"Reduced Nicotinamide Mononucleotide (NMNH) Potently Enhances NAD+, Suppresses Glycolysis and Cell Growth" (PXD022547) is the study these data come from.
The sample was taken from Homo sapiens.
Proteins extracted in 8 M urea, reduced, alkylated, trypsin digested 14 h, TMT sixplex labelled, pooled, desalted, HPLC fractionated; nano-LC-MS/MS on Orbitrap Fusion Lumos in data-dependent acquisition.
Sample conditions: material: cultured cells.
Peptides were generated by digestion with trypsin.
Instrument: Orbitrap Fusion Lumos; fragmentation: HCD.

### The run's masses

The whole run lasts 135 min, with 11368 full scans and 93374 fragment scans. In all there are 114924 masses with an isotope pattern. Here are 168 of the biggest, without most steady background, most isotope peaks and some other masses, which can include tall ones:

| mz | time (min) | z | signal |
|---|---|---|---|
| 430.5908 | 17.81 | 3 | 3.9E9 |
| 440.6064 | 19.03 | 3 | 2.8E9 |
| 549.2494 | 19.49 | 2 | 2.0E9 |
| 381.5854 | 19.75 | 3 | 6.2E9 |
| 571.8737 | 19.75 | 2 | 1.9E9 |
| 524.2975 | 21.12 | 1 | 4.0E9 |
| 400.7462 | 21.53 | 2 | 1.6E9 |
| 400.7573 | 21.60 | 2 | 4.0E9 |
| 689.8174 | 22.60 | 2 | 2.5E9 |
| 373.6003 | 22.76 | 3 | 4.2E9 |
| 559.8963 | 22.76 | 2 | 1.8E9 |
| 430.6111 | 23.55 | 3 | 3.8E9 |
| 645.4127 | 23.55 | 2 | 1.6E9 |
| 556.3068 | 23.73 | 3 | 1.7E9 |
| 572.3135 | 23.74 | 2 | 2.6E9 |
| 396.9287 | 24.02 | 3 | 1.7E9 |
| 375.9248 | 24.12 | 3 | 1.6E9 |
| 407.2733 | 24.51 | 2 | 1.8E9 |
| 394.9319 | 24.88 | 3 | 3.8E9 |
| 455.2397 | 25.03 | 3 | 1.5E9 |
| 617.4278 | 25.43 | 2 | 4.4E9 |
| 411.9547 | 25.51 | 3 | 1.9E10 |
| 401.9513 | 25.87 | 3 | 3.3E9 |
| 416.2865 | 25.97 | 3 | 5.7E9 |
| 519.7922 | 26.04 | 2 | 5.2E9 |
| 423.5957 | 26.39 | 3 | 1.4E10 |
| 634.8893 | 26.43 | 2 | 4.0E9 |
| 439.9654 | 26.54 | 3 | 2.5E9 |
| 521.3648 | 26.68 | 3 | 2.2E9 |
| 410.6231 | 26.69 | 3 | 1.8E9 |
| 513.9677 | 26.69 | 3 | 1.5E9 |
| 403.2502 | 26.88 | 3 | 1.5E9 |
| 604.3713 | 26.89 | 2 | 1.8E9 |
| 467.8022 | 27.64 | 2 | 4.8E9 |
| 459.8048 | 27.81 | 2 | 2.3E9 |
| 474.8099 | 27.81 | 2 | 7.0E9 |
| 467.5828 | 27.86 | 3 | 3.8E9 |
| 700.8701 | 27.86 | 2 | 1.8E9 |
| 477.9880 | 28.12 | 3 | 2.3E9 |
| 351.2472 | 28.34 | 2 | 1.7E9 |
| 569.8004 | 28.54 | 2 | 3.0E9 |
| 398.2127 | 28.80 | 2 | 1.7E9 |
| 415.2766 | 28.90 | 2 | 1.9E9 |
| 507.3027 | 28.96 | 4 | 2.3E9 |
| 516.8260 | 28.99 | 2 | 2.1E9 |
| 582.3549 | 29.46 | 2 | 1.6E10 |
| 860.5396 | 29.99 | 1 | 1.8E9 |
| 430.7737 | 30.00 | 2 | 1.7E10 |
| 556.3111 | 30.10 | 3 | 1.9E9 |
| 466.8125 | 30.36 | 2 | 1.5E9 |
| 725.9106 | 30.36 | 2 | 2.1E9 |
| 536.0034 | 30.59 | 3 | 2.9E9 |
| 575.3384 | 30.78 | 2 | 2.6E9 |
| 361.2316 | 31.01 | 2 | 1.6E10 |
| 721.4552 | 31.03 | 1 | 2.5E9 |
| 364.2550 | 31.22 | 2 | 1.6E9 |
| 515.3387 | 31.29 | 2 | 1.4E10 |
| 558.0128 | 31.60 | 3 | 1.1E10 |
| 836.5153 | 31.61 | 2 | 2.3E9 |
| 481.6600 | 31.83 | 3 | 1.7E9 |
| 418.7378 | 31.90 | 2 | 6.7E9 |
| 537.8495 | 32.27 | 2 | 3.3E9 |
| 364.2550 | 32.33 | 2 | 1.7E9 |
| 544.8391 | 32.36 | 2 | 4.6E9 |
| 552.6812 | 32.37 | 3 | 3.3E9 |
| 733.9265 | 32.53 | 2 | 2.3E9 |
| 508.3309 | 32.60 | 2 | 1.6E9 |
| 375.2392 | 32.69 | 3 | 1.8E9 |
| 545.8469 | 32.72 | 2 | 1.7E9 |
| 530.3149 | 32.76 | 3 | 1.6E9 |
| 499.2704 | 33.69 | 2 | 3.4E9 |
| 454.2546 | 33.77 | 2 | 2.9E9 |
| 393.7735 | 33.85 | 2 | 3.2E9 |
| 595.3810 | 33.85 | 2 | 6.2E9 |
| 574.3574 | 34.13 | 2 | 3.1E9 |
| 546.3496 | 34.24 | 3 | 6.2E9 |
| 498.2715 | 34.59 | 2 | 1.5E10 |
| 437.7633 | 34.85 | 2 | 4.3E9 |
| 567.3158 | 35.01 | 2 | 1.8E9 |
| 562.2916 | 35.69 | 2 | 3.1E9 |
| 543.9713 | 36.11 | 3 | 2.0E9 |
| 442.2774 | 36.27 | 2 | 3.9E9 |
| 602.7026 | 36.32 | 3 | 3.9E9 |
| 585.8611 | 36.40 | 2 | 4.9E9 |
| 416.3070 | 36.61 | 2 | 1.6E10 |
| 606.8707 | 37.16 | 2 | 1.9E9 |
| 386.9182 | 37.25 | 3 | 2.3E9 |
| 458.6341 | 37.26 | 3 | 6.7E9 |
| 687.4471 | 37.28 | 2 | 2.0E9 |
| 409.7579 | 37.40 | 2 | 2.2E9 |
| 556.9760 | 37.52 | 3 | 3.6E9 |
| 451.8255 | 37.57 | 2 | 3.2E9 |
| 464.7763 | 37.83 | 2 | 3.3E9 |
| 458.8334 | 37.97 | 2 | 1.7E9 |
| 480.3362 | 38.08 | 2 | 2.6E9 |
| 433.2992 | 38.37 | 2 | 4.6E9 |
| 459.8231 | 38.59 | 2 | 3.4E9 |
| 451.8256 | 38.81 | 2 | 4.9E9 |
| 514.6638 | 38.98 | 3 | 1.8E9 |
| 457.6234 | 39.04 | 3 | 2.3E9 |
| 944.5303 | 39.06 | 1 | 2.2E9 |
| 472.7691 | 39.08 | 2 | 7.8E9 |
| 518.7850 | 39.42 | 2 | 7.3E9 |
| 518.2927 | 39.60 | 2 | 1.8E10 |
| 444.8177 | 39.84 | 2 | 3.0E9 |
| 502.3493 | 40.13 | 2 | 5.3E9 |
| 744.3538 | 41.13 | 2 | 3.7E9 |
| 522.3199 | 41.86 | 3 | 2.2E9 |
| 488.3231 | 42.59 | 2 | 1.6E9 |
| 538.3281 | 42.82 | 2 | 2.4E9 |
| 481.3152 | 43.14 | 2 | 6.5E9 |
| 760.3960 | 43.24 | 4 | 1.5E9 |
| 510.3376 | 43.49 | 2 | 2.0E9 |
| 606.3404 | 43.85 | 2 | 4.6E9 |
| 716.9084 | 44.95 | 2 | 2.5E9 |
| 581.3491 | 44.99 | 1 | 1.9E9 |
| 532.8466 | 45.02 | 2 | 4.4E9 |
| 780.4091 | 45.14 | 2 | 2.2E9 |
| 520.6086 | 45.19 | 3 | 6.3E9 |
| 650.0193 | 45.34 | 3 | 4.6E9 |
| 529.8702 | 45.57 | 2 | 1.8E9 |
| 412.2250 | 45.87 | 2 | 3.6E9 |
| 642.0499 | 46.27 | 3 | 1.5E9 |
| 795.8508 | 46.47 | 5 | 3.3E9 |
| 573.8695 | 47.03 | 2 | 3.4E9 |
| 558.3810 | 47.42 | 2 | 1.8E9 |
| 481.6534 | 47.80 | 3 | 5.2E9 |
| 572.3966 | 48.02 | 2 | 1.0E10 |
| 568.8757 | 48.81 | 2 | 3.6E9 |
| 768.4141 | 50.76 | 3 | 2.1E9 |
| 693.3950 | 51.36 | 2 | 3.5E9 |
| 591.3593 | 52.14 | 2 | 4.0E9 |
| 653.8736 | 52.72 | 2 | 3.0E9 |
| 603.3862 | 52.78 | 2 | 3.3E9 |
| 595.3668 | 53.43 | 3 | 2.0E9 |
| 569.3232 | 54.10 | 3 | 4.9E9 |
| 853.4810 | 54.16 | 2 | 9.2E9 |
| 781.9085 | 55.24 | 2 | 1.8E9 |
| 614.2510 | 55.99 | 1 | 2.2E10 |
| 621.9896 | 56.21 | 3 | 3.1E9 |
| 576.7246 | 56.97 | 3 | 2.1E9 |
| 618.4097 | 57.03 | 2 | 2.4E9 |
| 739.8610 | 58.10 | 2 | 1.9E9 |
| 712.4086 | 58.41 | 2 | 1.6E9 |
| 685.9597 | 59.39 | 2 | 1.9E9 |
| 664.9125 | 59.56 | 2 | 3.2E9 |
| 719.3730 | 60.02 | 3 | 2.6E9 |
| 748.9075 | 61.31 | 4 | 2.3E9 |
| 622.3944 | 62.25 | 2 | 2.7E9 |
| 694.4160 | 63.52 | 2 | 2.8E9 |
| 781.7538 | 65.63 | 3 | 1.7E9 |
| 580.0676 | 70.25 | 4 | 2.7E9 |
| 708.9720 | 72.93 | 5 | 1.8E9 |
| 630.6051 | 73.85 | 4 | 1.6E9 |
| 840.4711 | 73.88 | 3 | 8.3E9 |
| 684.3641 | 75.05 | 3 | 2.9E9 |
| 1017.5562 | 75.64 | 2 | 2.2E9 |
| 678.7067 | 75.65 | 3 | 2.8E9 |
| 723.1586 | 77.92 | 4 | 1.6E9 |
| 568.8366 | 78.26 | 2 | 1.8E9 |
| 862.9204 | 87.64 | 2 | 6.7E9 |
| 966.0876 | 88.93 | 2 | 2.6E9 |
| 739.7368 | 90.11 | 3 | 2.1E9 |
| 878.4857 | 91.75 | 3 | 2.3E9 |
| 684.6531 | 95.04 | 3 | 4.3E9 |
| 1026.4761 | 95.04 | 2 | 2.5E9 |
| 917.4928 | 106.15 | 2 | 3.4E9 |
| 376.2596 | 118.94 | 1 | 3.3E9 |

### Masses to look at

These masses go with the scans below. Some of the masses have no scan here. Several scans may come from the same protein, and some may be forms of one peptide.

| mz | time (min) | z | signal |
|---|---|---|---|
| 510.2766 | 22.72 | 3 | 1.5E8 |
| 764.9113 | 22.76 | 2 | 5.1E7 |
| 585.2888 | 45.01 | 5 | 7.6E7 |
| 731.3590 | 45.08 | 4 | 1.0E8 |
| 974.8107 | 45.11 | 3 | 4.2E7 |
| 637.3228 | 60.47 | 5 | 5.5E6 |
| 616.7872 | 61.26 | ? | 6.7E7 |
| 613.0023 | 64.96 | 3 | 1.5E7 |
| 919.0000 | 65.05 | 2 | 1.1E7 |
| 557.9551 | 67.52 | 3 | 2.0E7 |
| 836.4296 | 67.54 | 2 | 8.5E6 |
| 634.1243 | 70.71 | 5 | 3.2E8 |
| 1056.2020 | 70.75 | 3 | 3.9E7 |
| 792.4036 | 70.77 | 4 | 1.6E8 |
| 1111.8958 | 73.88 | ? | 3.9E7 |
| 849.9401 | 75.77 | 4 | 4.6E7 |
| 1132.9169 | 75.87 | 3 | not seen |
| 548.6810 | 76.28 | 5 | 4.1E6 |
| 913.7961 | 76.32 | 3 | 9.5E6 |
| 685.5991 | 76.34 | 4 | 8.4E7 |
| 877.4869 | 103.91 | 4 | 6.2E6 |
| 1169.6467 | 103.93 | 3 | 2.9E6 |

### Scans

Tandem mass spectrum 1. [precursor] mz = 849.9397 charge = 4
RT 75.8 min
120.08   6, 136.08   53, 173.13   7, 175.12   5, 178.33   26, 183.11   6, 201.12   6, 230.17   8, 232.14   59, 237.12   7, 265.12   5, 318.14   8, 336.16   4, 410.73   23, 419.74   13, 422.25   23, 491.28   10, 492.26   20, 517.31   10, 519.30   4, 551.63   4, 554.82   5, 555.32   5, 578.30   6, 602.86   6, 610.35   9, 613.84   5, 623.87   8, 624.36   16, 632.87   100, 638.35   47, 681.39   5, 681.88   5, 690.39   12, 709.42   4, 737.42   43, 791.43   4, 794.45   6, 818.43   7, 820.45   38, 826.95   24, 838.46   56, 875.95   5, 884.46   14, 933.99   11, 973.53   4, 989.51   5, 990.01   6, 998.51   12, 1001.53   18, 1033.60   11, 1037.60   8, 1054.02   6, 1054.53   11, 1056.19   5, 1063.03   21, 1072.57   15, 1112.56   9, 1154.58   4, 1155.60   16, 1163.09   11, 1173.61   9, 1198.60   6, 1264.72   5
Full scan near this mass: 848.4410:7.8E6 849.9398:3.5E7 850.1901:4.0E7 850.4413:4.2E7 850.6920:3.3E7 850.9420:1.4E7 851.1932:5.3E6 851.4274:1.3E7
Marked peaks: y1 = 175.12 | y2 = 232.14 | y7 = 1037.60 | y7 2+ = 519.30 | y9 2+ = 632.87 | y9 3+ = 422.25 | y10 2+ = 690.39 | y12 2+ = 791.43 | y13 2+ = 826.95 | y13 3+ = 551.63 | y14 2+ = 884.46 | y15 2+ = 933.99 | y16 2+ = 998.51 | y17 2+ = 1063.03 | y18 2+ = 1112.56 | y19 2+ = 1163.09 | y20 2+ = 1198.60 | b3 = 491.28 | b4 = 638.35 | b5 = 737.42 | b6 = 838.46 | b7 = 1001.53 | b8 = 1072.57 | b9 = 1173.61 | y9-H2O 2+ = 623.87 | y9-NH3 2+ = 624.36 | y10-H2O 2+ = 681.39 | y10-NH3 2+ = 681.88 | y13-NH3 2+ = 818.43 | y14-NH3 2+ = 875.95 | y16-H2O 2+ = 989.51 | y16-NH3 2+ = 990.01 | y17-H2O 2+ = 1054.02 | y17-NH3 2+ = 1054.53 | y19-NH3 2+ = 1154.58 | b6-H2O = 820.45 | b9-H2O = 1155.60 | a4 = 610.35 | a5 = 709.42 | a7 = 973.53 | internal-VT-CO = 173.13 | internal-VT-H2O = 183.11 | internal-VT = 201.12 | internal-TY-CO = 237.12 | internal-TY = 265.12 | internal-TYA-H2O = 318.14 | internal-TYA = 336.16 | imm(F) = 120.08 | imm(Y) = 136.08 | cleaved tag = 230.17
Sequence: [+229.1629]-GFGFVTYATVEEVDAAMN[+0.9840]ARPHK[+229.1629]VDGR
Match confidence: 70%
Could also be: [+229.1629]-GFGFVTYATVEEVDAAMNAR[+0.9840]PHK[+229.1629]VDGR (30%)
Positional isomers that this scan does not fully resolve.

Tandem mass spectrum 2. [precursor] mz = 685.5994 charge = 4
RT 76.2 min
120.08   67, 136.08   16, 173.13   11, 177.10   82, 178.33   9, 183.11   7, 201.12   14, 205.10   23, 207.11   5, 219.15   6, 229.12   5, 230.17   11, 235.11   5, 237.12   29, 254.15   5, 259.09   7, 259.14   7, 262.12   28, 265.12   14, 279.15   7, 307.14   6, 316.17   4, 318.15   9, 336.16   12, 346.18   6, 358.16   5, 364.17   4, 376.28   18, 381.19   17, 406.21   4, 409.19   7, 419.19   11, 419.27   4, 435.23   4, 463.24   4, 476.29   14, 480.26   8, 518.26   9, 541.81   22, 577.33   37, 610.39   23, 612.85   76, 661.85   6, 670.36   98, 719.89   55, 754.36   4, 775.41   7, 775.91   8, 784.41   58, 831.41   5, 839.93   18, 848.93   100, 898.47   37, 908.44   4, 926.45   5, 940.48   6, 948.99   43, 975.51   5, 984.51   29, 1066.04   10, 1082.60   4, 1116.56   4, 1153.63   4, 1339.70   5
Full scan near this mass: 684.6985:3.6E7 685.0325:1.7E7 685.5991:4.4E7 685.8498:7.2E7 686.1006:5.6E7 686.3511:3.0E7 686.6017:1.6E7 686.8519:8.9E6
Marked peaks: y1 = 376.28 | y3 = 610.39 | y5 2+ = 419.27 | y6 2+ = 476.29 | y7 = 1082.60 | y7 2+ = 541.81 | y8 2+ = 577.33 | y9 2+ = 612.85 | y10 = 1339.70 | y10 2+ = 670.36 | y11 2+ = 719.89 | y11 3+ = 480.26 | y12 2+ = 784.41 | y13 2+ = 848.93 | y14 2+ = 898.47 | y15 2+ = 948.99 | y16 2+ = 984.51 | y17 2+ = 1066.04 | y18 2+ = 1116.56 | b2 = 205.10 | b3 = 262.12 | b4 = 409.19 | y10-NH3 2+ = 661.85 | y12-H2O 2+ = 775.41 | y12-NH3 2+ = 775.91 | y13-H2O 2+ = 839.93 | y15-NH3 2+ = 940.48 | y16-H2O 2+ = 975.51 | b7-H2O = 754.36 | b9-H2O = 926.45 | a2 = 177.10 | a4 = 381.19 | internal-VT-CO = 173.13 | internal-VT-H2O = 183.11 | internal-VT = 201.12 | internal-YA-CO = 207.11 | internal-VE = 229.12 | internal-YA = 235.11 | internal-TY-CO = 237.12 | internal-EE = 259.09 | internal-TY = 265.12 | internal-TYA-H2O = 318.15 | internal-TYA = 336.16 | internal-VEE = 358.16 | imm(F) = 120.08 | imm(Y) = 136.08 | cleaved tag = 230.17
Sequence: GFGFVTYATVEEVDAAMNARPHK[+229.1629]
Match confidence: 99%
Could also be: nothing close

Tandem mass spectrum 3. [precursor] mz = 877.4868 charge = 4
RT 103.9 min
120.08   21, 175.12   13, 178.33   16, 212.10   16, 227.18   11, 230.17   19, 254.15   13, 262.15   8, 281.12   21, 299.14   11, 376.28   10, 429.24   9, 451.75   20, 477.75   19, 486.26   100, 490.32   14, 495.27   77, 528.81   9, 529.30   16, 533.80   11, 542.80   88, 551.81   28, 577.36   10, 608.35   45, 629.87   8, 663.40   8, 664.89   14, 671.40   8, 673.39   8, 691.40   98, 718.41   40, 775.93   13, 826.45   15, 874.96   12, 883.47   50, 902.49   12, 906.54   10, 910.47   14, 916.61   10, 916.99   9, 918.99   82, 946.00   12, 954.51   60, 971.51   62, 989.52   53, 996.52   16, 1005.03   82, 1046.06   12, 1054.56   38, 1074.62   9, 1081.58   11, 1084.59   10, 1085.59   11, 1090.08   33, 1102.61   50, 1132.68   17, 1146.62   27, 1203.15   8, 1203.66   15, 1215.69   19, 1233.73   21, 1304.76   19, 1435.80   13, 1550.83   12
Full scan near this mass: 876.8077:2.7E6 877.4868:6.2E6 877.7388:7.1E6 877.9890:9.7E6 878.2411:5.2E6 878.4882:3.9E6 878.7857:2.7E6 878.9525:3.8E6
Marked peaks: y1 = 175.12 | y2 = 262.15 | y6 = 916.61 | y8 = 1132.68 | y9 = 1233.73 | y10 = 1304.76 | y11 = 1435.80 | y11 2+ = 718.41 | y12 = 1550.83 | y12 2+ = 775.93 | y13 2+ = 826.45 | y14 2+ = 883.47 | y15 2+ = 918.99 | y16 2+ = 954.51 | y17 2+ = 1005.03 | y18 2+ = 1054.56 | y19 2+ = 1090.08 | y20 2+ = 1146.62 | y21 2+ = 1203.15 | b2 = 490.32 | b3 = 577.36 | b4 = 691.40 | b6 = 902.49 | b7 = 989.52 | b8 = 1102.61 | b9 = 1215.69 | y14-NH3 2+ = 874.96 | y15-NH3 2+ = 910.47 | y16-NH3 2+ = 946.00 | y17-NH3 2+ = 996.52 | y18-NH3 2+ = 1046.06 | y19-NH3 2+ = 1081.58 | b4-H2O = 673.39 | b7-H2O = 971.51 | b8-H2O = 1084.59 | b8-NH3 = 1085.59 | a4 = 663.40 | internal-NP = 212.10 | internal-II = 227.18 | internal-SNP-H2O = 281.12 | internal-SNP = 299.14 | imm(F) = 120.08 | cleaved tag = 230.17 | y21 2+ 13C = 1203.66
Sequence: [+229.1629]-FISNPNSIILAVTAANTDMATSEALK[+229.1629]ISR
Match confidence: 99%
Could also be: nothing close

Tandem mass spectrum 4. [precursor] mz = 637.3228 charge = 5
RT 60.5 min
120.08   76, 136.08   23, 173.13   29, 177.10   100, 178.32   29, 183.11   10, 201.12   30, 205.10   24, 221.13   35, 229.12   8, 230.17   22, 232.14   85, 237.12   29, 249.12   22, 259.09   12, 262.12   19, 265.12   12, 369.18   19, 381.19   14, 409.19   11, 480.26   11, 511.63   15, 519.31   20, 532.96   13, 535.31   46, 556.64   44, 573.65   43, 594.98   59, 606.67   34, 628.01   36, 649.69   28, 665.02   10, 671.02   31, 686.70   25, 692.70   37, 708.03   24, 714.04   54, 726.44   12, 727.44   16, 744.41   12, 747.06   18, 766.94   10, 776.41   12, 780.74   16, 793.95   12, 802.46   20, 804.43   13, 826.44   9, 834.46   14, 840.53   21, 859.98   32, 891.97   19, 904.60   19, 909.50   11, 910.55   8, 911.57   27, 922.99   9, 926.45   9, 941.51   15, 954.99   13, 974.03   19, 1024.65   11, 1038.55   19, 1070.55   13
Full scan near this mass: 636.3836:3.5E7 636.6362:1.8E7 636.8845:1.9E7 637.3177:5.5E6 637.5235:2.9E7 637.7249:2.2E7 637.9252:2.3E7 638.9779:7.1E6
Compared with scan 2, the neutral mass is about 443.21 Da heavier. Recurring here: that scan's b2, b3 and b4. Moved by the same mass, divided by the ion's charge: scan 2's y9 2+ to 834.46 (y13 2+ here), y10 2+ to 891.97 (y14 2+ here), y11 2+ to 941.51 (y15 2+ here), y11 3+ to 628.01 (y15 3+ here), y13 2+ to 1070.55 (y17 2+ here).
Marked peaks: y2 = 232.14 | y7 2+ = 519.31 | y12 3+ = 532.96 | y13 2+ = 834.46 | y13 3+ = 556.64 | y14 2+ = 891.97 | y14 3+ = 594.98 | y15 2+ = 941.51 | y15 3+ = 628.01 | y16 3+ = 671.02 | y17 2+ = 1070.55 | y17 3+ = 714.04 | y18 3+ = 747.06 | y19 3+ = 780.74 | y20 3+ = 804.43 | b2 = 205.10 | b3 = 262.12 | b4 = 409.19 | y13-CH4SO 2+ = 802.46 | y14-CH4SO 2+ = 859.98 | y17-CH4SO 2+ = 1038.55 | b9-H2O = 926.45 | a2 = 177.10 | a4 = 381.19 | internal-VT-CO = 173.13 | internal-VT-H2O = 183.11 | internal-VT = 201.12 | internal-VE = 229.12 | internal-TY-CO = 237.12 | internal-EE = 259.09 | internal-TY = 265.12 | imm(F) = 120.08 | imm(Y) = 136.08 | cleaved tag = 230.17
Sequence: GFGFVTYATVEEVDAAM[+15.9949]NARPHK[+229.1629]VDGR
Match confidence: 98%
Could also be: nothing close

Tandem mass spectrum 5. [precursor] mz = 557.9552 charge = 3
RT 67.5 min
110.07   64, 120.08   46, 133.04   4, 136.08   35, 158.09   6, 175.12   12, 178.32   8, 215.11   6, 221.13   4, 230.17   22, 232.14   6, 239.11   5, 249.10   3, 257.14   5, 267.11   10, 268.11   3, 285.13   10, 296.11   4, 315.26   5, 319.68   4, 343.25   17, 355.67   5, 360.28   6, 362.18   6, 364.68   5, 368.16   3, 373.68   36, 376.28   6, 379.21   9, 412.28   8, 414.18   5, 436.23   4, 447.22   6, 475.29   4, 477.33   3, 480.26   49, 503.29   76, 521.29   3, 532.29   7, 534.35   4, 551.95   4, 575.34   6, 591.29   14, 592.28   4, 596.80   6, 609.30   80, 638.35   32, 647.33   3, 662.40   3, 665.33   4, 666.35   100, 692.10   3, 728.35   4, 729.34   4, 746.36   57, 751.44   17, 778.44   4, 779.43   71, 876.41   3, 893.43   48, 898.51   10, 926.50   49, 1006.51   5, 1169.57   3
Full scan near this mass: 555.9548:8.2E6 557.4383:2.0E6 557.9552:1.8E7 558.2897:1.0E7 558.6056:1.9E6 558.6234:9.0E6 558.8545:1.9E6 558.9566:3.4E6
Marked peaks: y1 = 175.12 | y2 = 232.14 | y3 = 379.21 | y4 = 480.26 | y5 = 609.30 | y6 = 746.36 | y6 2+ = 373.68 | y7 = 893.43 | y7 2+ = 447.22 | y8 = 1006.51 | y9 = 1169.57 | b1 = 343.25 | b2 = 503.29 | b3 = 666.35 | b4 = 779.43 | b5 = 926.50 | b6 2+ = 532.29 | b7 2+ = 596.80 | b8 2+ = 647.33 | y1-NH3 = 158.09 | y2-NH3 = 215.11 | y3-NH3 = 362.18 | y5-H2O = 591.29 | y6-H2O = 728.35 | y6-NH3 = 729.34 | y6-H2O 2+ = 364.68 | y7-NH3 = 876.41 | a1 = 315.26 | a2 = 475.29 | a3 = 638.35 | a4 = 751.44 | a5 = 898.51 | precursor-H2O 3+ = 551.95 | internal-HE-CO = 239.11 | internal-HE-H2O = 249.10 | internal-FH-CO = 257.14 | internal-HE = 267.11 | internal-FH = 285.13 | internal-HET = 368.16 | internal-FHE = 414.18 | imm(H) = 110.07 | imm(F) = 120.08 | imm(C(cam)) = 133.04 | imm(Y) = 136.08 | cleaved tag = 230.17
Sequence: [+229.1629]-IC[+57.0215]YIFHETFGR
Match confidence: 99%
Could also be: nothing close

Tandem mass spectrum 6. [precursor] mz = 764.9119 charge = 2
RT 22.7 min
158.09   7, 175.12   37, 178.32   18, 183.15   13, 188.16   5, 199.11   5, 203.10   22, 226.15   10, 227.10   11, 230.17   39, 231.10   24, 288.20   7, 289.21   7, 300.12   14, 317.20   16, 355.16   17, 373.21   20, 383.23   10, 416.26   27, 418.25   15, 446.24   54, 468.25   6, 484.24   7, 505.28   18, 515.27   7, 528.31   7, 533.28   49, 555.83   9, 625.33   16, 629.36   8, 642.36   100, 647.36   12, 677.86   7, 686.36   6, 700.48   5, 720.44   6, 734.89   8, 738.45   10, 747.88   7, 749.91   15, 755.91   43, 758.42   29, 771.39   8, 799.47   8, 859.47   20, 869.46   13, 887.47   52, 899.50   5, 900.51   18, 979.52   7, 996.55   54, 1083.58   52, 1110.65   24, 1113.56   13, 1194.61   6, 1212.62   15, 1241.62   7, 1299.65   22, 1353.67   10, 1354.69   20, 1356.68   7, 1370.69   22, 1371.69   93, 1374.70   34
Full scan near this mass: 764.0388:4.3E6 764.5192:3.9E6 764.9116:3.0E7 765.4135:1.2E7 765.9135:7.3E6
Marked peaks: y1 = 175.12 | y2 = 288.20 | y3 = 416.26 | y5 = 642.36 | y6 = 771.39 | b5 = 758.42 | b6 = 887.47 | b8 = 1113.56 | b9 = 1241.62 | b10 2+ = 677.86 | y1-NH3 = 158.09 | y5-NH3 = 625.33 | y7-H2O = 1110.65 | y7-H2O 2+ = 555.83 | b6-H2O = 869.46 | a6 = 859.47 | precursor-H2O 2+ = 755.91 | internal-PEQ = 355.16 | internal-PEQL = 468.25 | cleaved tag = 230.17
Sequence: SESPK[+229.1629]EPEQLR
Match confidence: 98%
Could also be: nothing close

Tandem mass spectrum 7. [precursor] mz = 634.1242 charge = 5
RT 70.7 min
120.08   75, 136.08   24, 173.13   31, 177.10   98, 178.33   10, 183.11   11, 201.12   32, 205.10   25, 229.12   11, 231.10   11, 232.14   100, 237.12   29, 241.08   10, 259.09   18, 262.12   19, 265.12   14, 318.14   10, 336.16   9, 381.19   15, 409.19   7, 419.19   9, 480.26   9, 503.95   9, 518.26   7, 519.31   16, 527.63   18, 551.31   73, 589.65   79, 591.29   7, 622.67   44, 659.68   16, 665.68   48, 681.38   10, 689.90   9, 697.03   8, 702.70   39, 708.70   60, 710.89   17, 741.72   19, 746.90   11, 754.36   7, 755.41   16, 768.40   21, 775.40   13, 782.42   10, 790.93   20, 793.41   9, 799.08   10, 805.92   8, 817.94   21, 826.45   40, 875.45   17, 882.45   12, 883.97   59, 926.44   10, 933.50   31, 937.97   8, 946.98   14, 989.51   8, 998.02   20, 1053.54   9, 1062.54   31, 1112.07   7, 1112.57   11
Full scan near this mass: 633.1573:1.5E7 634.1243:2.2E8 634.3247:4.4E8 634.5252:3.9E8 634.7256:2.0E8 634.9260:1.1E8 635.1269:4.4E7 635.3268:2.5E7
Relative to scan 4, this peptide measures about 15.99 Da lighter. Recurring here: that scan's b2, b3, b4, y2 and y7 2+. Moved by the same mass, divided by the ion's charge: that scan's y12 3+ to 527.63, y13 2+ to 826.45, y13 3+ to 551.31, y14 2+ to 883.97, y14 3+ to 589.65.
Marked peaks: y2 = 232.14 | y7 2+ = 519.31 | y10 2+ = 689.90 | y11 2+ = 755.41 | y11 3+ = 503.95 | y12 2+ = 790.93 | y12 3+ = 527.63 | y13 2+ = 826.45 | y13 3+ = 551.31 | y14 2+ = 883.97 | y14 3+ = 589.65 | y15 2+ = 933.50 | y15 3+ = 622.67 | y16 2+ = 998.02 | y16 3+ = 665.68 | y17 2+ = 1062.54 | y17 3+ = 708.70 | y18 2+ = 1112.07 | y18 3+ = 741.72 | y19 3+ = 775.40 | y20 3+ = 799.08 | b2 = 205.10 | b3 = 262.12 | b4 = 409.19 | y10-NH3 2+ = 681.38 | y11-NH3 2+ = 746.90 | y12-NH3 2+ = 782.42 | y13-NH3 2+ = 817.94 | y14-NH3 2+ = 875.45 | y16-NH3 2+ = 989.51 | y17-H2O 2+ = 1053.54 | b6-H2O = 591.29 | b7-H2O = 754.36 | b9-H2O = 926.44 | a2 = 177.10 | a4 = 381.19 | internal-VT-CO = 173.13 | internal-VT-H2O = 183.11 | internal-VT = 201.12 | internal-VE = 229.12 | internal-EE-CO = 231.10 | internal-TY-CO = 237.12 | internal-EE-H2O = 241.08 | internal-EE = 259.09 | internal-TY = 265.12 | internal-TYA-H2O = 318.14 | internal-TYA = 336.16 | imm(F) = 120.08 | imm(Y) = 136.08 | y18 2+ 13C = 1112.57
Sequence: GFGFVTYATVEEVDAAMNARPHK[+229.1629]VDGR
Match confidence: 99%
Could also be: nothing close

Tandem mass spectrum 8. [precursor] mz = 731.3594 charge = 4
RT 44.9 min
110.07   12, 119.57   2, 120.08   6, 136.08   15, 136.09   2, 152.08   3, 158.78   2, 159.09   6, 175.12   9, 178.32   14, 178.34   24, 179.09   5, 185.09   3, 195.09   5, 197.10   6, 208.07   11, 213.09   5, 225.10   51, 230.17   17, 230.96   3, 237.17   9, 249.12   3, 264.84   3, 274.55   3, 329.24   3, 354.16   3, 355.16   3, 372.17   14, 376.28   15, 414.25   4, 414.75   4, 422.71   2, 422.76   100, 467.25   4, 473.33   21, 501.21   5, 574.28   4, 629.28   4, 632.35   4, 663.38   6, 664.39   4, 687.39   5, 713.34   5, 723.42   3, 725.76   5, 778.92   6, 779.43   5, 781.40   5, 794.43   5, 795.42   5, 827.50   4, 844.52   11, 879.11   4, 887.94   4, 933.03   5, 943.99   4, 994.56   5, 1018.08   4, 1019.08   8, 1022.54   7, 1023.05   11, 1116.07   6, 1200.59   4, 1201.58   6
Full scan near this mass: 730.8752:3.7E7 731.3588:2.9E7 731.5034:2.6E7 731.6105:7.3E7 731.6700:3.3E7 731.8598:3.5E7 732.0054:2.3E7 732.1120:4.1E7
Marked peaks: y1 = 175.12 | y5 = 844.52 | y5 2+ = 422.76 | b2 = 225.10 | b3 = 372.17 | b4 = 501.21 | b5 = 629.28 | y5-NH3 = 827.50 | y5-NH3 2+ = 414.25 | b3-H2O = 354.16 | a2 = 197.10 | internal-DP-CO = 185.09 | internal-DP = 213.09 | imm(H) = 110.07 | imm(F) = 120.08 | imm(W) = 159.09 | cleaved tag = 230.17
Sequence: SHFEQWGTLTDC[+57.0215]VVM[+15.9949]RDPNTK[+229.1629]R
Match confidence: 85%
Could also be: something unlisted (15%)

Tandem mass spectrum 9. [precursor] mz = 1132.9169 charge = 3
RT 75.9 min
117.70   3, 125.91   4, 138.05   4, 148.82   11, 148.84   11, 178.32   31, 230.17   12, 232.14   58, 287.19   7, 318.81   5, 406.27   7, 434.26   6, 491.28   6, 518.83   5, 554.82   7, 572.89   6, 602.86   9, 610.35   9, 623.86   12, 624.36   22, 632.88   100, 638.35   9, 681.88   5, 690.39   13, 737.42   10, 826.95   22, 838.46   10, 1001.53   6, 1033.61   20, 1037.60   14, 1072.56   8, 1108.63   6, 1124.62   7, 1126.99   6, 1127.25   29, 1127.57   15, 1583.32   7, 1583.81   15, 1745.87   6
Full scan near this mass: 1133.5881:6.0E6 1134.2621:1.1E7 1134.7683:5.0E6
Marked peaks: y2 = 232.14 | y7 = 1037.60 | y9 2+ = 632.88 | y10 2+ = 690.39 | y13 2+ = 826.95 | b1 = 287.19 | b2 = 434.26 | b3 = 491.28 | b4 = 638.35 | b5 = 737.42 | b6 = 838.46 | b7 = 1001.53 | b8 = 1072.56 | b25 2+ = 1583.32 | y9-H2O 2+ = 623.86 | y9-NH3 2+ = 624.36 | y10-NH3 2+ = 681.88 | a2 = 406.27 | precursor-NH3 3+ = 1127.25 | cleaved tag = 230.17 | b25 2+ 13C = 1583.81
Sequence: [+229.1629]-GFGFVTYATVEEVDAAMN[+0.9840]ARPHK[+229.1629]VDGR
Match confidence: 95%
Could also be: nothing close

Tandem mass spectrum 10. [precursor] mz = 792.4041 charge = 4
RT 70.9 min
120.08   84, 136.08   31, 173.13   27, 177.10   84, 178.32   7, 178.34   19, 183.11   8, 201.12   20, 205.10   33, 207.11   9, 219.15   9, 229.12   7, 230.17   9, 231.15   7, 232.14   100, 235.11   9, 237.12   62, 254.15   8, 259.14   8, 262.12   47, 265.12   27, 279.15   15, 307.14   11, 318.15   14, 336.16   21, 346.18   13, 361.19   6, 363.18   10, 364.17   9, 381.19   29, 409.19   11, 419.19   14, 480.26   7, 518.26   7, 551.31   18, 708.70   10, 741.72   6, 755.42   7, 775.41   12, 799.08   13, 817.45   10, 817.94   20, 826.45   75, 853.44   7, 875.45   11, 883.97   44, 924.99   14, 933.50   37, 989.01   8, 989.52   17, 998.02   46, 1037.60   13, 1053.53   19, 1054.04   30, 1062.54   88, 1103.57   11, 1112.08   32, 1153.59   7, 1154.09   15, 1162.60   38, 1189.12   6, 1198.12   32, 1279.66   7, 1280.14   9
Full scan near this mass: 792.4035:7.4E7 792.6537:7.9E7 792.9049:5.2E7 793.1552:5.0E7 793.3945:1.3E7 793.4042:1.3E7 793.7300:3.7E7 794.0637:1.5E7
The same neutral mass as scan 7, at another charge and at about the same time. The peaks in common include scan 7's y15 2+, y16 2+, y17 2+, y17 3+, y18 2+, y18 3+, y19 3+ and y20 3+.
Marked peaks: y2 = 232.14 | y7 = 1037.60 | y11 2+ = 755.42 | y13 2+ = 826.45 | y13 3+ = 551.31 | y14 2+ = 883.97 | y15 2+ = 933.50 | y16 2+ = 998.02 | y17 2+ = 1062.54 | y17 3+ = 708.70 | y18 2+ = 1112.08 | y18 3+ = 741.72 | y19 2+ = 1162.60 | y19 3+ = 775.41 | y20 2+ = 1198.12 | y20 3+ = 799.08 | y21 2+ = 1279.66 | y21 3+ = 853.44 | b2 = 205.10 | b3 = 262.12 | b4 = 409.19 | y13-H2O 2+ = 817.45 | y13-NH3 2+ = 817.94 | y14-NH3 2+ = 875.45 | y15-NH3 2+ = 924.99 | y16-H2O 2+ = 989.01 | y16-NH3 2+ = 989.52 | y17-H2O 2+ = 1053.53 | y17-NH3 2+ = 1054.04 | y18-NH3 2+ = 1103.57 | y19-H2O 2+ = 1153.59 | y19-NH3 2+ = 1154.09 | y20-H2O 2+ = 1189.12 | a2 = 177.10 | a4 = 381.19 | internal-VT-CO = 173.13 | internal-VT-H2O = 183.11 | internal-VT = 201.12 | internal-YA-CO = 207.11 | internal-VE = 229.12 | internal-YA = 235.11 | internal-TY-CO = 237.12 | internal-TY = 265.12 | internal-TYA-H2O = 318.15 | internal-TYA = 336.16 | imm(F) = 120.08 | imm(Y) = 136.08 | cleaved tag = 230.17
Sequence: GFGFVTYATVEEVDAAMNARPHK[+229.1629]VDGR
Match confidence: 99%
Could also be: nothing close

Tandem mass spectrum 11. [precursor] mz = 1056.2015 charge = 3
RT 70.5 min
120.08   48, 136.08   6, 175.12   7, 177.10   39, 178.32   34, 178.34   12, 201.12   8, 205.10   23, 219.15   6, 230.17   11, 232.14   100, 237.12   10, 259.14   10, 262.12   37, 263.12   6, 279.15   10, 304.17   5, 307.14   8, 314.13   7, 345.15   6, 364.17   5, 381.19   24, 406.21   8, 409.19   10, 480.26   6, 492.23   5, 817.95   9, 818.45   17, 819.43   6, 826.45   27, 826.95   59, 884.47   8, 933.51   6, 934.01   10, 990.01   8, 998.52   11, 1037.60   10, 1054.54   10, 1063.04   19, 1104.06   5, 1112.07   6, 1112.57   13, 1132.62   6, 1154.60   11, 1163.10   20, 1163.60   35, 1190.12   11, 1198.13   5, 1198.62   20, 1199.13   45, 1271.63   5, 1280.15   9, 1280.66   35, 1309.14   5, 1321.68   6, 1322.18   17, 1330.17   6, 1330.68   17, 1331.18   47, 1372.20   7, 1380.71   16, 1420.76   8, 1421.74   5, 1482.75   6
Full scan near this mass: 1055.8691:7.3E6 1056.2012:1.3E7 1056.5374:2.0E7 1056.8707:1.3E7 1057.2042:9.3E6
The same neutral mass as scan 7, in a different charge state and at about the same time. Shared peaks include that scan's b2, b3, b4, y2, y13 2+, y15 2+ and y18 2+.
Marked peaks: y1 = 175.12 | y2 = 232.14 | y7 = 1037.60 | y13 2+ = 826.45 | y15 2+ = 933.51 | y18 2+ = 1112.07 | y20 2+ = 1198.13 | y22 2+ = 1330.17 | b2 = 205.10 | b3 = 262.12 | b4 = 409.19 | y13-NH3 2+ = 817.95 | y22-NH3 2+ = 1321.68 | a2 = 177.10 | a4 = 381.19 | internal-GFV = 304.17 | imm(F) = 120.08 | imm(Y) = 136.08 | cleaved tag = 230.17 | y15 2+ 13C = 934.01 | y18 2+ 13C = 1112.57 | y22-NH3 2+ 13C = 1322.18
Sequence: GFGFVTYATVEEVDAAMNARPHK[+229.1629]VDGR
Match confidence: 90%
Could also be: nothing close

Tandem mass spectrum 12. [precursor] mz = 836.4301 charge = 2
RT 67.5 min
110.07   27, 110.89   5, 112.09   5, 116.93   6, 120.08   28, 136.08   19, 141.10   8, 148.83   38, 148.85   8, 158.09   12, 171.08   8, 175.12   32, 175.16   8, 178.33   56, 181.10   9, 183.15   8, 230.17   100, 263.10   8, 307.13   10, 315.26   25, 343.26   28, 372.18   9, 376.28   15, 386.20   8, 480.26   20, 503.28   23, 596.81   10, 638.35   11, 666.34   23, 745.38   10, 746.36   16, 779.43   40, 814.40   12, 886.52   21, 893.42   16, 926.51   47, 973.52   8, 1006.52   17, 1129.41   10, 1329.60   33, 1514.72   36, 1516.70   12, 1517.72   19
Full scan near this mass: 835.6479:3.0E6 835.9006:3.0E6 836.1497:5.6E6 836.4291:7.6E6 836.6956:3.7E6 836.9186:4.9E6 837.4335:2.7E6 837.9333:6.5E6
Same neutral mass as scan 5, in a different charge state and at about the same time. The peaks in common include that scan's b4, b5, b7 2+, y1, y4, y6, y7 and y8.
Marked peaks: y1 = 175.12 | y4 = 480.26 | y6 = 746.36 | y7 = 893.42 | y8 = 1006.52 | y10 = 1329.60 | b1 = 343.26 | b2 = 503.28 | b3 = 666.34 | b4 = 779.43 | b5 = 926.51 | b7 2+ = 596.81 | y1-NH3 = 158.09 | a1 = 315.26 | a3 = 638.35 | imm(H) = 110.07 | imm(R-NH3) = 112.09 | imm(F) = 120.08 | imm(Y) = 136.08 | cleaved tag = 230.17
Sequence: [+229.1629]-IC[+57.0215]YIFHETFGR
Match confidence: 99%
Could also be: nothing close

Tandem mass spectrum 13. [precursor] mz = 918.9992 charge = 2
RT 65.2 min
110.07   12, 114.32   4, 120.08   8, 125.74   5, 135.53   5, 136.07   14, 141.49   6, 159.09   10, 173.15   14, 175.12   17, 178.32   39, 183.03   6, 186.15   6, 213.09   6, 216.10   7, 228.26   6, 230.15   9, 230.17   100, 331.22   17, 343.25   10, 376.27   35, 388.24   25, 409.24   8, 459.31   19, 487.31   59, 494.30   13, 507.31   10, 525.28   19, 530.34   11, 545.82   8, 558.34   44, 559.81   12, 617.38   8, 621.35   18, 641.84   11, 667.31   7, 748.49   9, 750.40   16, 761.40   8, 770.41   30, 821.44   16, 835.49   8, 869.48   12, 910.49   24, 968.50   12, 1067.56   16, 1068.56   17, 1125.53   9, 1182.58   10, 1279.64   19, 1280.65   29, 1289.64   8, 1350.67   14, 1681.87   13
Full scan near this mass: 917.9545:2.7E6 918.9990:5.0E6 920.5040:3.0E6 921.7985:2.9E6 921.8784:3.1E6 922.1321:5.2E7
Marked peaks: y1 = 376.27 | y2 = 507.31 | y3 = 621.35 | y4 = 750.40 | y5 = 821.44 | y6 = 968.50 | y7 = 1067.56 | y8 = 1182.58 | y9 = 1279.64 | y10 = 1350.67 | b1 = 331.22 | b2 = 388.24 | b3 = 487.31 | b4 = 558.34 | b6 = 770.41 | b7 = 869.48 | y7-H2O 2+ = 525.28 | a3 = 459.31 | precursor-NH3 2+ = 910.49 | imm(F) = 120.08 | cleaved tag = 230.17 | y7 13C = 1068.56 | y9 13C = 1280.65
Sequence: [+229.1629]-TGVAPDVFAENMK[+229.1629]
Match confidence: 99%
Could also be: nothing close

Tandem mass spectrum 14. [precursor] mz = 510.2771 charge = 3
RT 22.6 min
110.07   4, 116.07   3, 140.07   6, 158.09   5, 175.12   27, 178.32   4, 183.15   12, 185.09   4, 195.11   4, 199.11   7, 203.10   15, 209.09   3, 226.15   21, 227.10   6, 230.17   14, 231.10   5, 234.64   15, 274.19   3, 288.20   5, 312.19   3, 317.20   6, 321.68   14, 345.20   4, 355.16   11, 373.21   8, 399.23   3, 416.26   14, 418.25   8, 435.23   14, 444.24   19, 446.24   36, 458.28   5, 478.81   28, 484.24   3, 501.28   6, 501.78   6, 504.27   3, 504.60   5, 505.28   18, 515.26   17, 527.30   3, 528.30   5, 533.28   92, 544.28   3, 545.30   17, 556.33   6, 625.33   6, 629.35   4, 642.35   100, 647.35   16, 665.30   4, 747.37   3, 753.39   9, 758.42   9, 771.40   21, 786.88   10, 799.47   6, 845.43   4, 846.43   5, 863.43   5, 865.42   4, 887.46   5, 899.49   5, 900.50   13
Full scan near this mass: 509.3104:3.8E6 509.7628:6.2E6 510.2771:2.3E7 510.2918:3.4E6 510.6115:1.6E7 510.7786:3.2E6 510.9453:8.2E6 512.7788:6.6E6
Same neutral mass as scan 6, at another charge and at about the same time. Shared peaks include scan 6's b5, b6, y1, y2, y3, y5 and y6.
Marked peaks: y1 = 175.12 | y2 = 288.20 | y3 = 416.26 | y4 = 545.30 | y5 = 642.35 | y5 2+ = 321.68 | y6 = 771.40 | b5 = 758.42 | b6 = 887.46 | b6 2+ = 444.24 | y1-NH3 = 158.09 | y3-NH3 = 399.23 | y4-H2O = 527.30 | y5-NH3 = 625.33 | y6-H2O = 753.39 | b6-H2O 2+ = 435.23 | b7-NH3 2+ = 484.24 | precursor-H2O 3+ = 504.27 | precursor-NH3 3+ = 504.60 | internal-PEQ = 355.16 | cleaved tag = 230.17
Sequence: SESPK[+229.1629]EPEQLR
Match confidence: 99%
Could also be: nothing close

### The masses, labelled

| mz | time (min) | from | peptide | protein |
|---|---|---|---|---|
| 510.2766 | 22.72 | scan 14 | SESPK[+229.1629]EPEQLR | HNRNPA1 (or a close relative) |
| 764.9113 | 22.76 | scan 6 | SESPK[+229.1629]EPEQLR | HNRNPA1 (or a close relative) |
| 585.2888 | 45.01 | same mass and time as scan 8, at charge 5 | SHFEQWGTLTDC[+57.0215]VVM[+15.9949]RDPNTK[+229.1629]R | HNRNPA1 (or a close relative) |
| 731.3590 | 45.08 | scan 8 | SHFEQWGTLTDC[+57.0215]VVM[+15.9949]RDPNTK[+229.1629]R | HNRNPA1 (or a close relative) |
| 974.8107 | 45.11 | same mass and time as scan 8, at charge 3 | SHFEQWGTLTDC[+57.0215]VVM[+15.9949]RDPNTK[+229.1629]R | HNRNPA1 (or a close relative) |
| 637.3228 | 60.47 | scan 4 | GFGFVTYATVEEVDAAM[+15.9949]NARPHK[+229.1629]VDGR | HNRNPA1 (or a close relative) |
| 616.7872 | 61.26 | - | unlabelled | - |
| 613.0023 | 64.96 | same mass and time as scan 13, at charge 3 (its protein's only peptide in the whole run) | [+229.1629]-TGVAPDVFAENMK[+229.1629] | HMGCS1 (rests on one peptide) |
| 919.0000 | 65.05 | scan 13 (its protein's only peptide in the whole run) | [+229.1629]-TGVAPDVFAENMK[+229.1629] | HMGCS1 (rests on one peptide) |
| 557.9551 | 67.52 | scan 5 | [+229.1629]-IC[+57.0215]YIFHETFGR | DNM1L |
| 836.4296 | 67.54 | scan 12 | [+229.1629]-IC[+57.0215]YIFHETFGR | DNM1L |
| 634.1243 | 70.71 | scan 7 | GFGFVTYATVEEVDAAMNARPHK[+229.1629]VDGR | HNRNPA1 (or a close relative) |
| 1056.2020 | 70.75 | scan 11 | GFGFVTYATVEEVDAAMNARPHK[+229.1629]VDGR | HNRNPA1 (or a close relative) |
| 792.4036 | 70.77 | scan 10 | GFGFVTYATVEEVDAAMNARPHK[+229.1629]VDGR | HNRNPA1 (or a close relative) |
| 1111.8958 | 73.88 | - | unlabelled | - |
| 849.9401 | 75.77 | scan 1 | [+229.1629]-GFGFVTYATVEEVDAAMN[+0.9840]ARPHK[+229.1629]VDGR (site uncertain) | HNRNPA1 (or a close relative) |
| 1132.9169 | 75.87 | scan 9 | [+229.1629]-GFGFVTYATVEEVDAAMN[+0.9840]ARPHK[+229.1629]VDGR | HNRNPA1 (or a close relative) |
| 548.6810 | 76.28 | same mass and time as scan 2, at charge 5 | GFGFVTYATVEEVDAAMNARPHK[+229.1629] | HNRNPA1 (or a close relative) |
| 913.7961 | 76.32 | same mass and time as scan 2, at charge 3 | GFGFVTYATVEEVDAAMNARPHK[+229.1629] | HNRNPA1 (or a close relative) |
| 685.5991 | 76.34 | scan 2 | GFGFVTYATVEEVDAAMNARPHK[+229.1629] | HNRNPA1 (or a close relative) |
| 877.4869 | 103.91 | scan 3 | [+229.1629]-FISNPNSIILAVTAANTDMATSEALK[+229.1629]ISR | DNM1L |
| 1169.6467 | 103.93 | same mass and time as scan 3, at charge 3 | [+229.1629]-FISNPNSIILAVTAANTDMATSEALK[+229.1629]ISR | DNM1L |

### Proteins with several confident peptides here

- Scans 1, 2, 4, 6, 7, 8, 9, 10, 11 and 14: 4 peptides of Heterogeneous nuclear ribonucleoprotein A1 (HNRNPA1, P09651). These scans cover residues 4-14, 32-53 and 56-82 of its 372 residues. Each could also come from a close relative.
- Scans 3, 5 and 12: 2 peptides of Dynamin-1-like protein (DNM1L, O00429). These scans cover residues 173-201 and 366-376 of its 736 residues.